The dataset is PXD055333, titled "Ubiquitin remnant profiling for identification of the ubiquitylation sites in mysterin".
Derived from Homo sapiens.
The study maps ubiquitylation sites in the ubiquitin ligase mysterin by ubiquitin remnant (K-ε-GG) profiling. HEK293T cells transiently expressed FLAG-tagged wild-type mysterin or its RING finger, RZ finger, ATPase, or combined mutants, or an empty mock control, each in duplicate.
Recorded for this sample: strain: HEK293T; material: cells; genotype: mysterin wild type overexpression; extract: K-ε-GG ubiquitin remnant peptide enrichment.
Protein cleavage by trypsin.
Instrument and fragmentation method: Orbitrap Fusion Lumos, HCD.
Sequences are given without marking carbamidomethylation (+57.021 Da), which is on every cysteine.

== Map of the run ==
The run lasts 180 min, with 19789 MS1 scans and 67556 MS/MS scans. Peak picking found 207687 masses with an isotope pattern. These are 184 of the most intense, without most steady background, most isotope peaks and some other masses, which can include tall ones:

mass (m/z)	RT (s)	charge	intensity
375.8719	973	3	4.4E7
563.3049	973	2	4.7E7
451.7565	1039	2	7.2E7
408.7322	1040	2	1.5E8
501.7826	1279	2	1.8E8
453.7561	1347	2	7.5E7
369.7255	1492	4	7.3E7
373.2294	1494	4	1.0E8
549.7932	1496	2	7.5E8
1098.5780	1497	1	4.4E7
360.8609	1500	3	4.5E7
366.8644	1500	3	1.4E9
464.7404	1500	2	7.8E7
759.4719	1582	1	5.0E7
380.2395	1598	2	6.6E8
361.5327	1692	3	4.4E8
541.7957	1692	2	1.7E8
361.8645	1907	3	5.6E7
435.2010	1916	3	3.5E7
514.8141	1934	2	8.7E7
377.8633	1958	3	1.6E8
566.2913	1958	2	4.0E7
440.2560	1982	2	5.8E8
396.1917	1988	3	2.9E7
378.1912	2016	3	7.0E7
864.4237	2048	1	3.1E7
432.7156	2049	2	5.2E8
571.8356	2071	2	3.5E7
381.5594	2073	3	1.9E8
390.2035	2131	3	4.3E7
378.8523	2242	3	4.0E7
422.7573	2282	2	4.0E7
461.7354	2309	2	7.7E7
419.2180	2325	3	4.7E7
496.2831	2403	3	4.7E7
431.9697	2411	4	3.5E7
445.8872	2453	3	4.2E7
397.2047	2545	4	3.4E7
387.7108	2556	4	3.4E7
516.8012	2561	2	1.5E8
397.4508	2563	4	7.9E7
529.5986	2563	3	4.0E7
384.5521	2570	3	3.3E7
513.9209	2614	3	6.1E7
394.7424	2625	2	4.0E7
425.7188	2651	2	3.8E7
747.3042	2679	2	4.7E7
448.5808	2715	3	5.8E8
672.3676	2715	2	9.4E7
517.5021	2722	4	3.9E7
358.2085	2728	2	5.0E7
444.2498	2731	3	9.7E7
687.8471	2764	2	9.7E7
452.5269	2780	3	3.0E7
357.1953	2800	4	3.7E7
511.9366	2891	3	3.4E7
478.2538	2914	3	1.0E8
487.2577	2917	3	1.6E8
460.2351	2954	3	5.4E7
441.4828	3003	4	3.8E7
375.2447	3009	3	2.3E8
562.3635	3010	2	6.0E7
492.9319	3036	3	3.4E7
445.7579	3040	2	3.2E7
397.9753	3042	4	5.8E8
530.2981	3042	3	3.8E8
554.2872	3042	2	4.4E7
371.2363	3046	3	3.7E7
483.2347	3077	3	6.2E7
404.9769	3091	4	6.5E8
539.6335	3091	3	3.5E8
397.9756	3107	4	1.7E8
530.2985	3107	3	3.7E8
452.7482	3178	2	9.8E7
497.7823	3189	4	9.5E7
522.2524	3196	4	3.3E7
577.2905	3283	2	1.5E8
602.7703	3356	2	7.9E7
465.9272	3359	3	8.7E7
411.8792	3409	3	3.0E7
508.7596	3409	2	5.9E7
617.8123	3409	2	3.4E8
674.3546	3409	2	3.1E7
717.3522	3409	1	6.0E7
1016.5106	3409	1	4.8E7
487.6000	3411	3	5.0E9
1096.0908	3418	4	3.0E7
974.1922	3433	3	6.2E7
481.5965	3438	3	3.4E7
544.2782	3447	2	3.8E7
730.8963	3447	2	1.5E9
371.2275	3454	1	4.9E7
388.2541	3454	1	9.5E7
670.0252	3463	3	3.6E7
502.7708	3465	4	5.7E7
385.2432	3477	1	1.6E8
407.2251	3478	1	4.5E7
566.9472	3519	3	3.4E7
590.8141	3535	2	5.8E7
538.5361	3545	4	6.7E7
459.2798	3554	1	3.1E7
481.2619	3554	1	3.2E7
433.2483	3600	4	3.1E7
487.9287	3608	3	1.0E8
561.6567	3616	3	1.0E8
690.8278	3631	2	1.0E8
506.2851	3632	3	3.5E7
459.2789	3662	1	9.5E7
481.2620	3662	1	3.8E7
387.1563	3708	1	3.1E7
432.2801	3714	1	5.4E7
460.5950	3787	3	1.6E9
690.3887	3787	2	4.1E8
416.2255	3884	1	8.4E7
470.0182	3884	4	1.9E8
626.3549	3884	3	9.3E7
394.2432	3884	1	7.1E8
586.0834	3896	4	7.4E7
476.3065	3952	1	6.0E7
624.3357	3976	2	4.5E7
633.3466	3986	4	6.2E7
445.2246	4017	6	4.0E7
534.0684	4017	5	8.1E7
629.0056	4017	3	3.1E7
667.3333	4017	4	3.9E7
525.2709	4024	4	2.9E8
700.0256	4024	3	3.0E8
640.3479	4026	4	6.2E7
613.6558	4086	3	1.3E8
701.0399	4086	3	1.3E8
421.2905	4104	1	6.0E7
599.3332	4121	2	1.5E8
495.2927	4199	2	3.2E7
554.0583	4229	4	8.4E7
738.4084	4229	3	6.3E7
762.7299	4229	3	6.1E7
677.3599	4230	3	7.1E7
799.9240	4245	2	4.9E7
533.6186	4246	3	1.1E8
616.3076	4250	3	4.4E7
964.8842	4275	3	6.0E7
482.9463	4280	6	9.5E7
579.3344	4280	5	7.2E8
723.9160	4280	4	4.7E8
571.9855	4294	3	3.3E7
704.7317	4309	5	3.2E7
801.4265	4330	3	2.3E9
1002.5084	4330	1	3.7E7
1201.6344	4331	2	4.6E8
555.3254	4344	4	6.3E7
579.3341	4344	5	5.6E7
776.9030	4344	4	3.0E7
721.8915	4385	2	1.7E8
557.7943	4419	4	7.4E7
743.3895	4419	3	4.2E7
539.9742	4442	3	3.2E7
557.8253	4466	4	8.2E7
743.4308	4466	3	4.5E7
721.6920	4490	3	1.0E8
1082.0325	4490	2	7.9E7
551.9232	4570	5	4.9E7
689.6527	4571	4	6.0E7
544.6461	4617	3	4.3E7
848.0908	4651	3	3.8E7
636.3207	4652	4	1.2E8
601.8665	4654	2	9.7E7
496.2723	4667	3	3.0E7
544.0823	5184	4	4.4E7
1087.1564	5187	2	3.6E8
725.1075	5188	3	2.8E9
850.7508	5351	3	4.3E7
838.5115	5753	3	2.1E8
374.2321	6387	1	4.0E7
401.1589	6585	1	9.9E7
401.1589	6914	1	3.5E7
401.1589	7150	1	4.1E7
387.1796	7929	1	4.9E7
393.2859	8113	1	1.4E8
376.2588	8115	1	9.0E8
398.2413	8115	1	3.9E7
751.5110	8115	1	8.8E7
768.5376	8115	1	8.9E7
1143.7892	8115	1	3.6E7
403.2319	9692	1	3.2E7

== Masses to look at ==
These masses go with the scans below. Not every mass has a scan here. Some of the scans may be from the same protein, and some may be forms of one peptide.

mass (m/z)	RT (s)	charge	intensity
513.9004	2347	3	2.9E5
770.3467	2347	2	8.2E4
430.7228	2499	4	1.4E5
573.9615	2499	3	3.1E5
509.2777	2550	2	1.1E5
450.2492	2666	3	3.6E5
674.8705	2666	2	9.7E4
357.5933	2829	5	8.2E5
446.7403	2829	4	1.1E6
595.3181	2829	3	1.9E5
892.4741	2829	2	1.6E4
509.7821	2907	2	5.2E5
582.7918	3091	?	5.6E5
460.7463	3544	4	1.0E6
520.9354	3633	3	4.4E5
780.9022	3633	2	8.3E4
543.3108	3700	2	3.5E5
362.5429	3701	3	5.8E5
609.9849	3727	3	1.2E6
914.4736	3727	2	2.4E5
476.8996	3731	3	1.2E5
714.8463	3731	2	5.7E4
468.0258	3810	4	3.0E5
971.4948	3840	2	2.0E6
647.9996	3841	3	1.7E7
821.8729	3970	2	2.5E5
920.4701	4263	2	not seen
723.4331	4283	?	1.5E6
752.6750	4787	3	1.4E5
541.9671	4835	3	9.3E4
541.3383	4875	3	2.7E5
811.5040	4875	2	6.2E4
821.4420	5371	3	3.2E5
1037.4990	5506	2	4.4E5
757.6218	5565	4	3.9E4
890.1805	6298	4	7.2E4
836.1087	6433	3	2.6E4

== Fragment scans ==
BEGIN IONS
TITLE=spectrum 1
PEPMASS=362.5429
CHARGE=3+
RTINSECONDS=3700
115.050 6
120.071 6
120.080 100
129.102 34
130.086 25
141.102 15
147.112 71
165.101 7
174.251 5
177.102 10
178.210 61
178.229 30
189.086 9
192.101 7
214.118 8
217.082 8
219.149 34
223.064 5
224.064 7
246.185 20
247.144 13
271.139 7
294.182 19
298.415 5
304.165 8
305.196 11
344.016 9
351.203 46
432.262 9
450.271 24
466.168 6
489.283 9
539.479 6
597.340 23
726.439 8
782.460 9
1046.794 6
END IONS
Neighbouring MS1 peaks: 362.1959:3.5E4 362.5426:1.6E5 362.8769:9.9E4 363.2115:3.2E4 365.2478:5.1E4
Putative peptide: VFK(+114.04)FVGFK
Assignment confidence: 99%
From: A-kinase anchor protein 12 (AKAP12, Q02952)
Peaks accounted for: immonium F (120.08); y1-H2O (129.10); y1-NH3 (130.09); y1 (147.11); a2 (219.15); b2 (247.14); y2 (294.18); internal FVG (304.17); y3 (351.20); y4-H2O (432.26); y4 (450.27); b3 (489.28); y5 (597.34)

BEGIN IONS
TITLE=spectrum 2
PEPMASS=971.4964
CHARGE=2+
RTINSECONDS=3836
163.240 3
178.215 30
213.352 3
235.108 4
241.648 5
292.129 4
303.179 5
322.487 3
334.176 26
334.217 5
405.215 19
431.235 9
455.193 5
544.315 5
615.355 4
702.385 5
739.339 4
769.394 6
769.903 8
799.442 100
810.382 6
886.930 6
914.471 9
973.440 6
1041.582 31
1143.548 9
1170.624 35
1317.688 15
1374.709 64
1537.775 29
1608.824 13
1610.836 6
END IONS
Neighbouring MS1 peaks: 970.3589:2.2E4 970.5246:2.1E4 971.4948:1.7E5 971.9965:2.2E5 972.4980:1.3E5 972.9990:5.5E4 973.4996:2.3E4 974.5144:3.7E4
Putative peptide: GIYAYGFEK(+114.04)PSAIQQR
Assignment confidence: 99%
From: Eukaryotic initiation factor 4A-I (EIF4A1, P60842) (or a close relative)
Peaks accounted for: internal YA (235.11); internal AYG (292.13); y2 (303.18); b3 (334.18); b4 (405.22); y3 (431.24); internal YAYG (455.19); y4 (544.32); y5 (615.36); y6 (702.39); y12^2 (769.39); y12^2 13C (769.90); y7 (799.44); y8 (1041.58); b9 (1143.55); y9 (1170.62); y10 (1317.69); y11 (1374.71); y12 (1537.78); y13 (1608.82)

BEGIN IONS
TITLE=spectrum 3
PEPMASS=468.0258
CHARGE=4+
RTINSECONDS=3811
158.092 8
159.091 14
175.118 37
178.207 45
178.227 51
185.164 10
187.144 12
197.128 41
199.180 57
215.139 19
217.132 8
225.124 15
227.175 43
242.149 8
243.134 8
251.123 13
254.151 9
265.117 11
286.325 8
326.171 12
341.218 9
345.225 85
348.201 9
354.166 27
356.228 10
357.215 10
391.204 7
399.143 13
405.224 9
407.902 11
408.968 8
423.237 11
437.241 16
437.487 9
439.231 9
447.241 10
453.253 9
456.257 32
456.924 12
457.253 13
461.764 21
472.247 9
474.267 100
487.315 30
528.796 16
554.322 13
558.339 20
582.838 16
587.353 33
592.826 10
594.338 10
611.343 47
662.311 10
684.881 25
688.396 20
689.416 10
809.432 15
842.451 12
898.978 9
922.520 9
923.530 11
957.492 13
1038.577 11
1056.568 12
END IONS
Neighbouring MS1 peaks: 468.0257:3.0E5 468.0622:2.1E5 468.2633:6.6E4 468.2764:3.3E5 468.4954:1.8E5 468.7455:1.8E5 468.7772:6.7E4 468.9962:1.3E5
Putative peptide: ILVK(+114.04)K(+114.04)EELTLEGIR
Assignment confidence: 35%
Alternatives: something else [65%]
From: Eukaryotic initiation factor 4A-I (EIF4A1, P60842), if the peptide is right
Peaks accounted for: y1-NH3 (158.09); y1 (175.12); a2 (199.18); b2 (227.18); y3 (345.23); y4-H2O (456.26); y8-NH3^2 (457.25); b6-NH3^2 (461.76); y4 (474.27); b8-NH3^2 (582.84); y5 (587.35); y6 (688.40); b10-H2O^2 (689.42)

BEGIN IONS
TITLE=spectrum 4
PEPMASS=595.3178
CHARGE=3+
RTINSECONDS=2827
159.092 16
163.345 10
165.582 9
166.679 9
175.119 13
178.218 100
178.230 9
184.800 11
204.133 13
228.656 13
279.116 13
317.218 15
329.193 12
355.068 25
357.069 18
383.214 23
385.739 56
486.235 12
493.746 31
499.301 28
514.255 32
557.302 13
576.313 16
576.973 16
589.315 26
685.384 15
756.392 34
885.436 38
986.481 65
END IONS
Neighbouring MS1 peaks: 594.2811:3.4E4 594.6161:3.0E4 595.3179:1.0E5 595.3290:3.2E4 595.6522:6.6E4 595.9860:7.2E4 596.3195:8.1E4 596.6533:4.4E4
Putative peptide: RKVDWLTEK(+114.04)MHAR
Assignment confidence: 99%
From: Eukaryotic initiation factor 4A-I (EIF4A1, P60842) (or a close relative)
Peaks accounted for: immonium W (159.09); y1 (175.12); y3 (383.21); y7^2 (493.75); b4 (499.30); y4 (514.26); p-H2O^3 (589.32); b5 (685.38); y5 (756.39); y6 (885.44); y7 (986.48)

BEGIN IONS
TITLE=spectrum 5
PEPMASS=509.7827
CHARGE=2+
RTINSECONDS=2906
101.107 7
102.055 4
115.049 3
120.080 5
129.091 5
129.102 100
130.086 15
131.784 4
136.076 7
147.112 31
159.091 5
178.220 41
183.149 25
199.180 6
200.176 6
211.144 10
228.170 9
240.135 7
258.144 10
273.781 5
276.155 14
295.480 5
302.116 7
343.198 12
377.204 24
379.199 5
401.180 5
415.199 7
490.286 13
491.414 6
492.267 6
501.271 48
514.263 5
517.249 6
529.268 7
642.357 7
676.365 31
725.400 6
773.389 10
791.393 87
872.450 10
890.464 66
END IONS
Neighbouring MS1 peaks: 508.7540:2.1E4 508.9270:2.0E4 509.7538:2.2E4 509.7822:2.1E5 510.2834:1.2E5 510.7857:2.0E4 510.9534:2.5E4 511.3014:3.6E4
Putative peptide: KVDWLTEK
Assignment confidence: 99%
From: Eukaryotic initiation factor 4A-I (EIF4A1, P60842) (or a close relative)
Peaks accounted for: a1 (101.11); immonium E (102.06); y1-H2O (129.10); y1-NH3 (130.09); y1 (147.11); immonium W (159.09); a2 (200.18); b2-NH3 (211.14); b2 (228.17); y2-H2O (258.14); y2 (276.16); b3 (343.20); y3 (377.20); internal VDW (401.18); internal DWL (415.20); y4 (490.29); p-NH3^2 (501.27); internal VDWL (514.26); b5 (642.36); y5 (676.37); b6-H2O (725.40); y6-H2O (773.39); y6 (791.39); b7 (872.45); y7 (890.46)

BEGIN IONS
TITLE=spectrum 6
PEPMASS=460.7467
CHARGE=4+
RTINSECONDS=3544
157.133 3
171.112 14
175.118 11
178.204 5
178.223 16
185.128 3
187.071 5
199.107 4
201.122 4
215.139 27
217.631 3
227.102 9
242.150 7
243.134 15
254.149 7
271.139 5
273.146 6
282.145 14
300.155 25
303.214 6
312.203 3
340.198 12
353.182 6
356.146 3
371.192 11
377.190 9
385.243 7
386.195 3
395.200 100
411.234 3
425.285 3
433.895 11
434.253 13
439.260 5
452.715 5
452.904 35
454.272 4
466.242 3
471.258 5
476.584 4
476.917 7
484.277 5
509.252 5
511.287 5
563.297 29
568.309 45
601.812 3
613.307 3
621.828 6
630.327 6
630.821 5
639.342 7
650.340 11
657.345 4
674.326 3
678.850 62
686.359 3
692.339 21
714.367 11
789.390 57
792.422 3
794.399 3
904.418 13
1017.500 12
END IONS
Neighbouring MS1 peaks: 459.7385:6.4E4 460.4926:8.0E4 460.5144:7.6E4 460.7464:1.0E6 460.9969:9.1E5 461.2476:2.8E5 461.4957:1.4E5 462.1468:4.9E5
Putative peptide: IEGLAPK(+114.04)LDPEEMKR
Assignment confidence: 99%
From: Mitochondrial import receptor subunit TOM5 homolog (TOMM5, Q8N4H5)
Peaks accounted for: internal LA-CO (157.13); internal GL (171.11); y1 (175.12); internal LA (185.13); internal EG (187.07); internal PE-CO (199.11); a2 (215.14); y3^2 (217.63); internal PE (227.10); internal GLA (242.15); b2 (243.13); y4-H2O^2 (273.15); b3-H2O (282.15); b3 (300.16); y2 (303.21); internal PK(+114.04)-CO (312.20); internal PK(+114.04) (340.20); internal PEE (356.15); internal EGLA (371.19); y6-H2O^2 (386.20); y6^2 (395.20); internal APK(+114.04) (411.23); y3 (434.25); y7^2 (452.72); y10^3 (452.90); internal K(+114.04)LD (471.26); y11^3 (476.58); b5 (484.28); y8^2 (509.25); y4 (563.30); internal PK(+114.04)LD (568.31); y9^2 (630.33); b11-NH3^2 (630.82); b11^2 (639.34); y5-H2O (674.33); y10^2 (678.85); y5 (692.34); y11^2 (714.37); y6 (789.39); internal PK(+114.04)LDPE (794.40); y7 (904.42); y8 (1017.50)

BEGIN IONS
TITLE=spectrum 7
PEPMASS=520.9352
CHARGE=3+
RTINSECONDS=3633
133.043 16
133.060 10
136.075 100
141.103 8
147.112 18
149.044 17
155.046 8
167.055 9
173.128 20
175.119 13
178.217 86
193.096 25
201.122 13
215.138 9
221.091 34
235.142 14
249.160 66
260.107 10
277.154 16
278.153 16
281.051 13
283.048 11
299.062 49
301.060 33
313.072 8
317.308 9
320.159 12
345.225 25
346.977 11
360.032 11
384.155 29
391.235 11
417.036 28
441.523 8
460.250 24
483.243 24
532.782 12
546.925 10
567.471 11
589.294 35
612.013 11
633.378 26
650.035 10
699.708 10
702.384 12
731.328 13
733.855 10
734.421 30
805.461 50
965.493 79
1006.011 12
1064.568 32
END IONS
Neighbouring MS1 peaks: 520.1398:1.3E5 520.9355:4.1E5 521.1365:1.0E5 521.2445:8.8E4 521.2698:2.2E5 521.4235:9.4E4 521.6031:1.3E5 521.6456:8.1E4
Putative peptide: IYGYVCATK(+114.04)IMK
Assignment confidence: 99%
From: Ubiquitin carboxyl-terminal hydrolase CYLD (CYLD, Q9NQC7)
Peaks accounted for: immonium C(cam) (133.04); immonium Y (136.08); y1 (147.11); internal YG-CO (193.10); internal YG (221.09); a2 (249.16); internal VC (260.11); b2 (277.15); y2 (278.15); internal GYV (320.16); internal YGY (384.16); y3 (391.24); y7^2 (483.24); y8^2 (532.78); y4 (633.38); y5 (734.42); y6 (805.46); y7 (965.49); y8 (1064.57)

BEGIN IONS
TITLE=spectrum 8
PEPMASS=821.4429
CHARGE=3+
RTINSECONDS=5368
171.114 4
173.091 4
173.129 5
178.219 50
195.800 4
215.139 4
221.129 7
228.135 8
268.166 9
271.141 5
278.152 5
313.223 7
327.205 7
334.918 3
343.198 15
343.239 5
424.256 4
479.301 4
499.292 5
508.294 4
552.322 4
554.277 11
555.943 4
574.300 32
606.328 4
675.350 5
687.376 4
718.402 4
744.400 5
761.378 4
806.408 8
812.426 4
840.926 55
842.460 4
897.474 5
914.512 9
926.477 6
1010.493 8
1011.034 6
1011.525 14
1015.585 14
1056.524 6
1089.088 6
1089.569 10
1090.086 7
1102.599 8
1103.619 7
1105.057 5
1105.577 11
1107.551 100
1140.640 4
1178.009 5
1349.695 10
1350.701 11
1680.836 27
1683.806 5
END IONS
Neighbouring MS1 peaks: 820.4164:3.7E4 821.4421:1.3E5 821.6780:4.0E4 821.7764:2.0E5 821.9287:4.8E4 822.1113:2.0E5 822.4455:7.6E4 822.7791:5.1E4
Putative peptide: ATIGVGLGLPSFK(+114.04)PGFAEQSLMK
Assignment confidence: 99%
From: OTU domain-containing protein 5 (OTUD5, Q96G74)
Peaks accounted for: internal IG (171.11); b2 (173.09); internal TI (215.14); internal GLG (228.14); b3-H2O (268.17); y2 (278.15); internal IGVG (327.21); b4 (343.20); b5-H2O (424.26); b6 (499.29); y10^2 (554.28); internal PSFK(+114.04) (574.30); y5 (606.33); y11^2 (675.35); b14-NH3^2 (718.40); y7 (806.41); y14^2 (840.93); y15^2 (897.47); y9 (1010.49); y18^2 (1011.03); y20^2 (1089.09); y10 (1107.55); y11 (1349.70); y11 13C (1350.70); y14 (1680.84)

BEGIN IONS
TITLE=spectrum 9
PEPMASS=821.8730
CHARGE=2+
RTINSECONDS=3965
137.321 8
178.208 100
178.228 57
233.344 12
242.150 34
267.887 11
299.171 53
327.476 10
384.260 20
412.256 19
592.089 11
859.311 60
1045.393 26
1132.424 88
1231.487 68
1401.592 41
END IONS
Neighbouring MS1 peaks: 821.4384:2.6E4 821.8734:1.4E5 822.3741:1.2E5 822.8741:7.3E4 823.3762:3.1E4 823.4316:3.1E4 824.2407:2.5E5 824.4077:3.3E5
Putative peptide: unknown

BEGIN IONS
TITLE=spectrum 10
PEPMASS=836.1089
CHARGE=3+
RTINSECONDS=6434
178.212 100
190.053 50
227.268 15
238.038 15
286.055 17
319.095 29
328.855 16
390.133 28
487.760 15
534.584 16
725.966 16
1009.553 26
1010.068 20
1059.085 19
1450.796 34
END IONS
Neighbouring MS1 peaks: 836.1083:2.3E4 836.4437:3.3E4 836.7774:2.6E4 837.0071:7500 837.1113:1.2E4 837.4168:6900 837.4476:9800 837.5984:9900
Putative peptide: (+42.01)-M(+15.99)EAVLNELVSVEDLLKFEK(+114.04)K
Assignment confidence: 30%
Alternatives: (+42.01)-M(+15.99)EAVLNELVSVEDLLK(+114.04)FEKK [25%]; something else [45%]
Too few site-determining ions to place the modification firmly.
From: Mitochondrial fission 1 protein (FIS1, Q9Y3D6), if the peptide is right
Peaks accounted for, taking the likeliest candidate: b1 (190.05); b2 (319.10); b3 (390.13); y16^2 (1009.55); y17^2 (1059.09)

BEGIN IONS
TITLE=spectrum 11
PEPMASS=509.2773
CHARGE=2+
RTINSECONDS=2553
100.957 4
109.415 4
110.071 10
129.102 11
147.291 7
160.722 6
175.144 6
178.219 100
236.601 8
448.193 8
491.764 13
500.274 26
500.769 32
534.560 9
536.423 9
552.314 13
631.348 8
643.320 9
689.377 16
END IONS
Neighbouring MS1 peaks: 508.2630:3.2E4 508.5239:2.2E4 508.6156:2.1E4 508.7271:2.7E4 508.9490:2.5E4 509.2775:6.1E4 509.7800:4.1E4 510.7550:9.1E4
Putative peptide: no reliable match

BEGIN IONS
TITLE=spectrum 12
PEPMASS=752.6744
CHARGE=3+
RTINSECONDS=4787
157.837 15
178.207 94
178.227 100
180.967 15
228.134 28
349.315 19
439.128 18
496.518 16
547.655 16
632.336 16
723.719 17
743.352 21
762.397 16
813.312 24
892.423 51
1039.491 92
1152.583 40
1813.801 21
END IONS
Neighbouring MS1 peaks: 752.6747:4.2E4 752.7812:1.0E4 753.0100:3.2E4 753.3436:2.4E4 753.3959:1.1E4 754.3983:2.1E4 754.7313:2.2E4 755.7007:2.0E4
Putative peptide: VQDCYFYQIFMEK(+114.04)NEK
Assignment confidence: 85%
Alternatives: VQDCYFYQIFMEKNEK(+114.04) [5%]
Too few site-determining ions to place the modification firmly.
From: Ubiquitin carboxyl-terminal hydrolase CYLD (CYLD, Q9NQC7)
Peaks accounted for, taking the likeliest candidate: b2 (228.13); internal DCY (439.13); y4 (632.34); b6 (813.31); y6 (892.42); y7 (1039.49); y8 (1152.58)

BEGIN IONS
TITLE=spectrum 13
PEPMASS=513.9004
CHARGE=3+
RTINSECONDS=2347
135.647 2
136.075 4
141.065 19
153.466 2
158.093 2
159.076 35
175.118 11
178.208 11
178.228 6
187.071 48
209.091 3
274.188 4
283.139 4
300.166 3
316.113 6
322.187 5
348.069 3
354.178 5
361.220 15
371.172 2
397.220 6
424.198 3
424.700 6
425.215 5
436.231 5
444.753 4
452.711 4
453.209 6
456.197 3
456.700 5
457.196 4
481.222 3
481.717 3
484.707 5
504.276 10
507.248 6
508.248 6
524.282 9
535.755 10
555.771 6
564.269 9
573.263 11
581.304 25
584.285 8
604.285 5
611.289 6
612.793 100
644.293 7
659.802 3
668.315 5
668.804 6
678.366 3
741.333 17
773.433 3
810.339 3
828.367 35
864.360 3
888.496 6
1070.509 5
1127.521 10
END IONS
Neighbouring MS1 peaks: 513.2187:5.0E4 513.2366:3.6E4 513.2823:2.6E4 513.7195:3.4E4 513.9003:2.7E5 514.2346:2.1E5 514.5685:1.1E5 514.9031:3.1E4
Putative peptide: GEEPGK(+114.04)SCGYSVR
Assignment confidence: 99%
From: ATP-dependent RNA helicase A (DHX9, Q08211)
Peaks accounted for: immonium Y (136.08); y1-NH3 (158.09); a2 (159.08); y1 (175.12); b2 (187.07); y2 (274.19); internal GK(+114.04) (300.17); b3 (316.11); y3 (361.22); y6^2 (371.17); internal PGK(+114.04) (397.22); y4 (524.28); y8^2 (535.76); y9^2 (564.27); y5 (581.30); y10-NH3^2 (604.29); y10^2 (612.79); y11-H2O^2 (668.32); y11-NH3^2 (668.80); y6 (741.33); y7 (828.37); y8 (1070.51); y9 (1127.52)

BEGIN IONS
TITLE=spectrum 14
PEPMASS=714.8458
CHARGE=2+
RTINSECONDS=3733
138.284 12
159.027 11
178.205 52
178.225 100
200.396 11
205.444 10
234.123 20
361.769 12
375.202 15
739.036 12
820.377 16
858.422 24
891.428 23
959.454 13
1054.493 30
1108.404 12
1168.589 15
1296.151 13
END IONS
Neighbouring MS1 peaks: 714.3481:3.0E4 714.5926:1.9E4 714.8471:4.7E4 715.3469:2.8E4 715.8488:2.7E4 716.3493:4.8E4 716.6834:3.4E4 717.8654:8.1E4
Putative peptide: NFLYAWCGK(+114.04)R
Assignment confidence: 90%
From: ATP-dependent RNA helicase A (DHX9, Q08211)
Peaks accounted for: a2 (234.12); b3 (375.20); y5 (820.38); y6 (891.43); y7 (1054.49)

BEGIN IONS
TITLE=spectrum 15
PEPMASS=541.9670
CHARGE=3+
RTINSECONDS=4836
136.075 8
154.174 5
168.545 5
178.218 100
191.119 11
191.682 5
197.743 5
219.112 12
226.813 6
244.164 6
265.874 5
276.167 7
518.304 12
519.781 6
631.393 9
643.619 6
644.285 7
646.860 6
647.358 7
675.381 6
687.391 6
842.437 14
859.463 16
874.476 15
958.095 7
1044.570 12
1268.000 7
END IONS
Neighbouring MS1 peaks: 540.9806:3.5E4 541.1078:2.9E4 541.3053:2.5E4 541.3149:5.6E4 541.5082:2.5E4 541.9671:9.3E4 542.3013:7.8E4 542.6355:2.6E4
Putative peptide: FALTFGLDQLK(+114.04)TR
Assignment confidence: 70%
Alternatives: FALTFGLDQIK(+114.04)TR [30%]
These differ only by I and L, which have the same mass.
From: Cohesin subunit SA-2 (STAG2, Q8N3U4) (or a close relative)
Peaks accounted for, taking the likeliest candidate: a2 (191.12); b2 (219.11); y2 (276.17); y3 (518.30); y4 (631.39); y10^2 (646.86); y10^2 13C (647.36); y6 (874.48); y8 (1044.57)

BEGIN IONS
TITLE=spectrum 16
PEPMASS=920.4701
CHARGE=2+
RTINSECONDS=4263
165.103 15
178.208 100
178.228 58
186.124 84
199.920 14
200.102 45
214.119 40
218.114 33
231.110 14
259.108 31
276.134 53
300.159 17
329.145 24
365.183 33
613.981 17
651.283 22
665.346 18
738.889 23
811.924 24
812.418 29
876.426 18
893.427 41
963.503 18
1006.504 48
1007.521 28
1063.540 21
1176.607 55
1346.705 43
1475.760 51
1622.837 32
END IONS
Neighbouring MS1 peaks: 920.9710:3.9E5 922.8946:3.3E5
Putative peptide: unassigned

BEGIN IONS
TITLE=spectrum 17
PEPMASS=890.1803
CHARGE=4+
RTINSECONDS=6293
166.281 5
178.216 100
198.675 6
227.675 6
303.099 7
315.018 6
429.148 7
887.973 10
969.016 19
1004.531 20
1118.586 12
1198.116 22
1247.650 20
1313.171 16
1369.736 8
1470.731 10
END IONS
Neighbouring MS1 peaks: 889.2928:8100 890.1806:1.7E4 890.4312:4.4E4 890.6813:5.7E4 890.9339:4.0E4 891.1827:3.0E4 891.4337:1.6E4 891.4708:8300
Putative peptide: (+42.01)-MEGCVSNLMVCNLAYSGKLEELK(+114.04)ESILADK
Assignment confidence: 25%
Alternatives: (+42.01)-MEGCVSNLMVCNLAYSGK(+114.04)LEELKESILADK [25%]; (+42.01)-MEGCVSNLMVCNLAYSGKLEELKESILADK(+114.04) [10%]; something else [40%]
Too few site-determining ions to place the modification firmly.
From: 26S proteasome non-ATPase regulatory subunit 10 (PSMD10, O75832), if the peptide is right
Peaks accounted for, taking the likeliest candidate: b2 (303.10); y16^2 (969.02); y17^2 (1004.53); y20^2 (1198.12); y21^2 (1247.65); y22^2 (1313.17)

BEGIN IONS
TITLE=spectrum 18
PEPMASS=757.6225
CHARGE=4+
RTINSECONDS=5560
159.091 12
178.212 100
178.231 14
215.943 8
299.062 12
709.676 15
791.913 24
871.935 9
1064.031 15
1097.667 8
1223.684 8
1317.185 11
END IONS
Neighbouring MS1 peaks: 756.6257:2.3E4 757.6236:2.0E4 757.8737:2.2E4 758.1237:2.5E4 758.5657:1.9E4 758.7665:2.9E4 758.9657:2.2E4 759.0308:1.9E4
Putative peptide: SGWLTGWLPTWCPTSISHLK(+114.04)EAEEK
Assignment confidence: 50%
Alternatives: SGWLTGWLPTWCPTSISHLKEAEEK(+114.04) [5%]; something else [45%]
Too few site-determining ions to place the modification firmly.
From: 1-acylglycerol-3-phosphate O-acyltransferase ABHD5 (ABHD5, Q8WTS1), if the peptide is right
Peaks accounted for, taking the likeliest candidate: immonium W (159.09); y17^3 (709.68); y13^2 (791.91); y14^2 (871.94); y17^2 (1064.03)

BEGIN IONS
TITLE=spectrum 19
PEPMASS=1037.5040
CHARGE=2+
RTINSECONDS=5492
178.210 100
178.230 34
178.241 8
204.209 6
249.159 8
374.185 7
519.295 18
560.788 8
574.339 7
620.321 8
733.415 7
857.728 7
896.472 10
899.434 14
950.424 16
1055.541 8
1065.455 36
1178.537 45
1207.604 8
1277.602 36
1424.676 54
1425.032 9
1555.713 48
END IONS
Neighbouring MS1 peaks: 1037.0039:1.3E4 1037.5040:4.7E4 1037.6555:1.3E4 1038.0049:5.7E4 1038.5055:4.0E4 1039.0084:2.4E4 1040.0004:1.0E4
Putative peptide: YIK(+114.04)MFVLDEADEMLSR
Assignment confidence: 90%
From: Eukaryotic initiation factor 4A-I (EIF4A1, P60842)
Peaks accounted for: a2 (249.16); internal K(+114.04)M (374.19); b3 (519.30); internal K(+114.04)MFV (620.32); b6 (896.47); y14^2 (899.43); y8 (950.42); y9 (1065.46); y10 (1178.54); y11 (1277.60); y12 (1424.68); y13 (1555.71)

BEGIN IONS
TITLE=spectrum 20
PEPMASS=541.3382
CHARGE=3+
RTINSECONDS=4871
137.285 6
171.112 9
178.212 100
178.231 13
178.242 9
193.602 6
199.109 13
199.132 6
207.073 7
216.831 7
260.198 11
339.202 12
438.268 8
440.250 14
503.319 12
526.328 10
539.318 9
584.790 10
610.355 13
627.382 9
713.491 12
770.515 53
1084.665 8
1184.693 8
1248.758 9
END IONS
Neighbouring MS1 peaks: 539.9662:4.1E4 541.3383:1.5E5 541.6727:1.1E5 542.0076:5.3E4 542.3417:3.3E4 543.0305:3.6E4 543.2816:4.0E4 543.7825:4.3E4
Putative peptide: TPLQVAK(+114.04)GGLGLILK
Assignment confidence: 99%
From: 26S proteasome non-ATPase regulatory subunit 10 (PSMD10, O75832)
Peaks accounted for: a2 (171.11); b2 (199.11); y2 (260.20); internal PLQ (339.20); internal PLQV (438.27); b4 (440.25); b5 (539.32); b6 (610.36); y7 (713.49); y8 (770.52)

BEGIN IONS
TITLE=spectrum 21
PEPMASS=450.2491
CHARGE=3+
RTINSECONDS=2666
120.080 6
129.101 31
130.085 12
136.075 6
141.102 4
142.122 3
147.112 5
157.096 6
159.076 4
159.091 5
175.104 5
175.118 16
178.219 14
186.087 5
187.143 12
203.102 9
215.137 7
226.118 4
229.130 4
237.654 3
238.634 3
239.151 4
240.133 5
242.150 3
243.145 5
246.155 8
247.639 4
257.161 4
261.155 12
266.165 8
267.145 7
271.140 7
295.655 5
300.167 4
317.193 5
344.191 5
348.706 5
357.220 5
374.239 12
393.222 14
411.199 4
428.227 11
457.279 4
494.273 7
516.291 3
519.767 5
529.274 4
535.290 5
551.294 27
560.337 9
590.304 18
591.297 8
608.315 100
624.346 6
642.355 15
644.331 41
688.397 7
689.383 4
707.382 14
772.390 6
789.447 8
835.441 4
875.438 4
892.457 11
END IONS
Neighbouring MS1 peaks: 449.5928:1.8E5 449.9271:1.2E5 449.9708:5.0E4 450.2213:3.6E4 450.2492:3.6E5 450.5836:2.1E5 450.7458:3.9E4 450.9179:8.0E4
Putative peptide: LTK(+114.04)GQVGGTFAR
Assignment confidence: 99%
From: DNA polymerase alpha subunit B (POLA2, Q14181)
Peaks accounted for: immonium F (120.08); internal VG-CO (129.10); internal VG (157.10); internal GT (159.08); y1 (175.12); internal GQ (186.09); a2 (187.14); b2 (215.14); y2-NH3 (229.13); y4-H2O^2 (238.63); y2 (246.16); y4^2 (247.64); y5-H2O^2 (267.15); y6-H2O^2 (295.66); internal K(+114.04)G (300.17); internal TK(+114.04) (344.19); y3 (393.22); internal K(+114.04)GQ (428.23); b3 (457.28); y4 (494.27); internal TK(+114.04)GQ (529.27); y5 (551.29); y6-H2O (590.30); y6 (608.32); b5-H2O (624.35); b5 (642.36); y7 (707.38); y8 (835.44); y9-NH3 (875.44); y9 (892.46)

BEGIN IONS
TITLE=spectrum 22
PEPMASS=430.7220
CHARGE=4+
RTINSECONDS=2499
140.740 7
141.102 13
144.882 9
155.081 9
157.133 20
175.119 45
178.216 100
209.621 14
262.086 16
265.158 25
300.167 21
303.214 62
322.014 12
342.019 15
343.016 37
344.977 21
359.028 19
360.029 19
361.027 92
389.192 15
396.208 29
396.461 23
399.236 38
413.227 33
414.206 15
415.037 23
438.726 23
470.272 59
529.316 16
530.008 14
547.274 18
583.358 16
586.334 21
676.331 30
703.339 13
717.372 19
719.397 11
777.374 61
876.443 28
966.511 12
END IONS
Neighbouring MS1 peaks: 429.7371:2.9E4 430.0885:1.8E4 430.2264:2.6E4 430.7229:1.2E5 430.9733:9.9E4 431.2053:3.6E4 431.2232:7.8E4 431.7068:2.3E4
Putative peptide: K(+114.04)GVAINM(+15.99)VTEEDKR
Assignment confidence: 99%
From: Eukaryotic initiation factor 4A-I (EIF4A1, P60842)
Peaks accounted for: y1 (175.12); y3^2 (209.62); internal NM(+15.99) (262.09); b2 (300.17); y2 (303.21); y6^2 (389.19); b3 (399.24); b7-NH3^2 (414.21); y7^2 (438.73); b4 (470.27); b5 (583.36); y5 (676.33); y6 (777.37); y7 (876.44)

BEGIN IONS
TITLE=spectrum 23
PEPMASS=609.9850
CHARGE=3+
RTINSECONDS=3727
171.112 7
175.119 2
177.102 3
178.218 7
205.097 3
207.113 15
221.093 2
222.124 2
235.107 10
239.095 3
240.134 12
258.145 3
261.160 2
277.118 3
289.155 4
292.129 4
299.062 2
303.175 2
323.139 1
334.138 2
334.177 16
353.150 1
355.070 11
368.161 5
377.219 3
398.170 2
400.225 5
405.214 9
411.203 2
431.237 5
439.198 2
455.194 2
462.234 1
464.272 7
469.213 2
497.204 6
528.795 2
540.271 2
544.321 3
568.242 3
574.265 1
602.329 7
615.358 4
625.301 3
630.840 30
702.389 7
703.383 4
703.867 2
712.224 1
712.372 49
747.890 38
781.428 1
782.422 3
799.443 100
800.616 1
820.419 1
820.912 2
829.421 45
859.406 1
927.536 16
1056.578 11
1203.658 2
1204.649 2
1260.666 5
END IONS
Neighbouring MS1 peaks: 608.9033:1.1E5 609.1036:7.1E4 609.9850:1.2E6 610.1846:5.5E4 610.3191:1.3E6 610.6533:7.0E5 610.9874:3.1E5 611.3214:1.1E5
Relative to scan 2, this peptide measures about 114.05 Da lighter. Recurring here: that scan's b3, b4, y2, y3, y4, y5, y6 and y7. Moved by the same mass, divided by the ion's charge: that scan's y8 to 927.54, y9 to 1056.58, y10 to 1203.66, y11 to 1260.67, y12^2 to 712.37.
Putative peptide: GIYAYGFEKPSAIQQR
Assignment confidence: 99%
From: Eukaryotic initiation factor 4A-I (EIF4A1, P60842) (or a close relative)
Peaks accounted for: b2 (171.11); y1 (175.12); internal GF-CO (177.10); internal GF (205.10); internal YA-CO (207.11); internal YG (221.09); internal YA (235.11); internal EK-H2O (240.13); internal EK (258.15); internal FE (277.12); internal AYG (292.13); y2 (303.18); internal GFE (334.14); b3 (334.18); internal YGF (368.16); a4 (377.22); internal YAY (398.17); y7^2 (400.23); b4 (405.21); y3 (431.24); internal AYGF (439.20); internal YAYG (455.19); internal GFEK (462.23); y8^2 (464.27); internal YGFE (497.20); y9^2 (528.80); y4 (544.32); y10^2 (602.33); y5 (615.36); b6 (625.30); y11^2 (630.84); y6 (702.39); y12^2 (712.37); y13^2 (747.89); y7-H2O (781.43); y7-NH3 (782.42); y7 (799.44); y14-H2O^2 (820.42); y14-NH3^2 (820.91); y14^2 (829.42); y8 (927.54); y9 (1056.58); y10 (1203.66); y11 (1260.67)

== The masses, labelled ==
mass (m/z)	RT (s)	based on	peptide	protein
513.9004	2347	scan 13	GEEPGK(+114.04)SCGYSVR	DHX9
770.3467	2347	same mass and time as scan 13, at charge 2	GEEPGK(+114.04)SCGYSVR	DHX9
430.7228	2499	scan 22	K(+114.04)GVAINM(+15.99)VTEEDKR	EIF4A1
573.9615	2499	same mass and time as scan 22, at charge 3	K(+114.04)GVAINM(+15.99)VTEEDKR	EIF4A1
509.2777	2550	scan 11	unknown	-
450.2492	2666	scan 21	LTK(+114.04)GQVGGTFAR	POLA2
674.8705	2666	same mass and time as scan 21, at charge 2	LTK(+114.04)GQVGGTFAR	POLA2
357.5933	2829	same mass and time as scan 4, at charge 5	RKVDWLTEK(+114.04)MHAR	EIF4A1 (or a close relative)
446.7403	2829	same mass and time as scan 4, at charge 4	RKVDWLTEK(+114.04)MHAR	EIF4A1 (or a close relative)
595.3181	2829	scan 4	RKVDWLTEK(+114.04)MHAR	EIF4A1 (or a close relative)
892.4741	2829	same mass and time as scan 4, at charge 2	RKVDWLTEK(+114.04)MHAR	EIF4A1 (or a close relative)
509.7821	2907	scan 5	KVDWLTEK	EIF4A1 (or a close relative)
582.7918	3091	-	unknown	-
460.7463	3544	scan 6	IEGLAPK(+114.04)LDPEEMKR	TOMM5
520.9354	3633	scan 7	IYGYVCATK(+114.04)IMK	CYLD
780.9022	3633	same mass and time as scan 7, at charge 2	IYGYVCATK(+114.04)IMK	CYLD
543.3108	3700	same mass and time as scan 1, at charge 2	VFK(+114.04)FVGFK	AKAP12
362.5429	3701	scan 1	VFK(+114.04)FVGFK	AKAP12
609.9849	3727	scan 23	GIYAYGFEKPSAIQQR	EIF4A1 (or a close relative)
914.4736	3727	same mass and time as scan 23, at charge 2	GIYAYGFEKPSAIQQR	EIF4A1 (or a close relative)
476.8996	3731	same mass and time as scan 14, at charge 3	NFLYAWCGK(+114.04)R	DHX9
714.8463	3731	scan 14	NFLYAWCGK(+114.04)R	DHX9
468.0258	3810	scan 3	ILVK(+114.04)K(+114.04)EELTLEGIR (only a guess)	EIF4A1, if the peptide is right
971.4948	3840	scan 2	GIYAYGFEK(+114.04)PSAIQQR	EIF4A1 (or a close relative)
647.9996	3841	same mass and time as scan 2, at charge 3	GIYAYGFEK(+114.04)PSAIQQR	EIF4A1 (or a close relative)
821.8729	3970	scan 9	unknown	-
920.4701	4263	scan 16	unknown	-
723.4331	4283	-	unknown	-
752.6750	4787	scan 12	VQDCYFYQIFMEK(+114.04)NEK (site uncertain)	CYLD
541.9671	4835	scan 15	FALTFGLDQLK(+114.04)TR (I or L uncertain)	STAG2 (or a close relative)
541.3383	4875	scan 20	TPLQVAK(+114.04)GGLGLILK	PSMD10
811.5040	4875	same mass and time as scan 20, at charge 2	TPLQVAK(+114.04)GGLGLILK	PSMD10
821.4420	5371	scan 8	ATIGVGLGLPSFK(+114.04)PGFAEQSLMK	OTUD5
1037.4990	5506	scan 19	YIK(+114.04)MFVLDEADEMLSR	EIF4A1
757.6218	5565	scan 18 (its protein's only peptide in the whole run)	SGWLTGWLPTWCPTSISHLK(+114.04)EAEEK (uncertain)	ABHD5, if the peptide is right (rests on one peptide)
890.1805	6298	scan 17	(+42.01)-MEGCVSNLMVCNLAYSGKLEELK(+114.04)ESILADK (only a guess)	PSMD10, if the peptide is right
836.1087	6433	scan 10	(+42.01)-M(+15.99)EAVLNELVSVEDLLKFEK(+114.04)K (only a guess)	FIS1, if the peptide is right

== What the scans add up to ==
- Scans 2, 4, 5, 19, 22 and 23: 5 peptides of Eukaryotic initiation factor 4A-I (EIF4A1, P60842). These scans cover residues 46-61, 175-190, 283-295 and 369-382 of its 406 residues. 3 of the peptides could also come from a close relative. Scan 3 may belong here too.
- Scans 7 and 12: 2 peptides of Ubiquitin carboxyl-terminal hydrolase CYLD (CYLD, Q9NQC7). These scans cover residues 650-661 and 709-724 of its 956 residues.
- Scans 13 and 14: 2 peptides of ATP-dependent RNA helicase A (DHX9, Q08211). These scans cover residues 6-15 and 462-474 of its 1270 residues.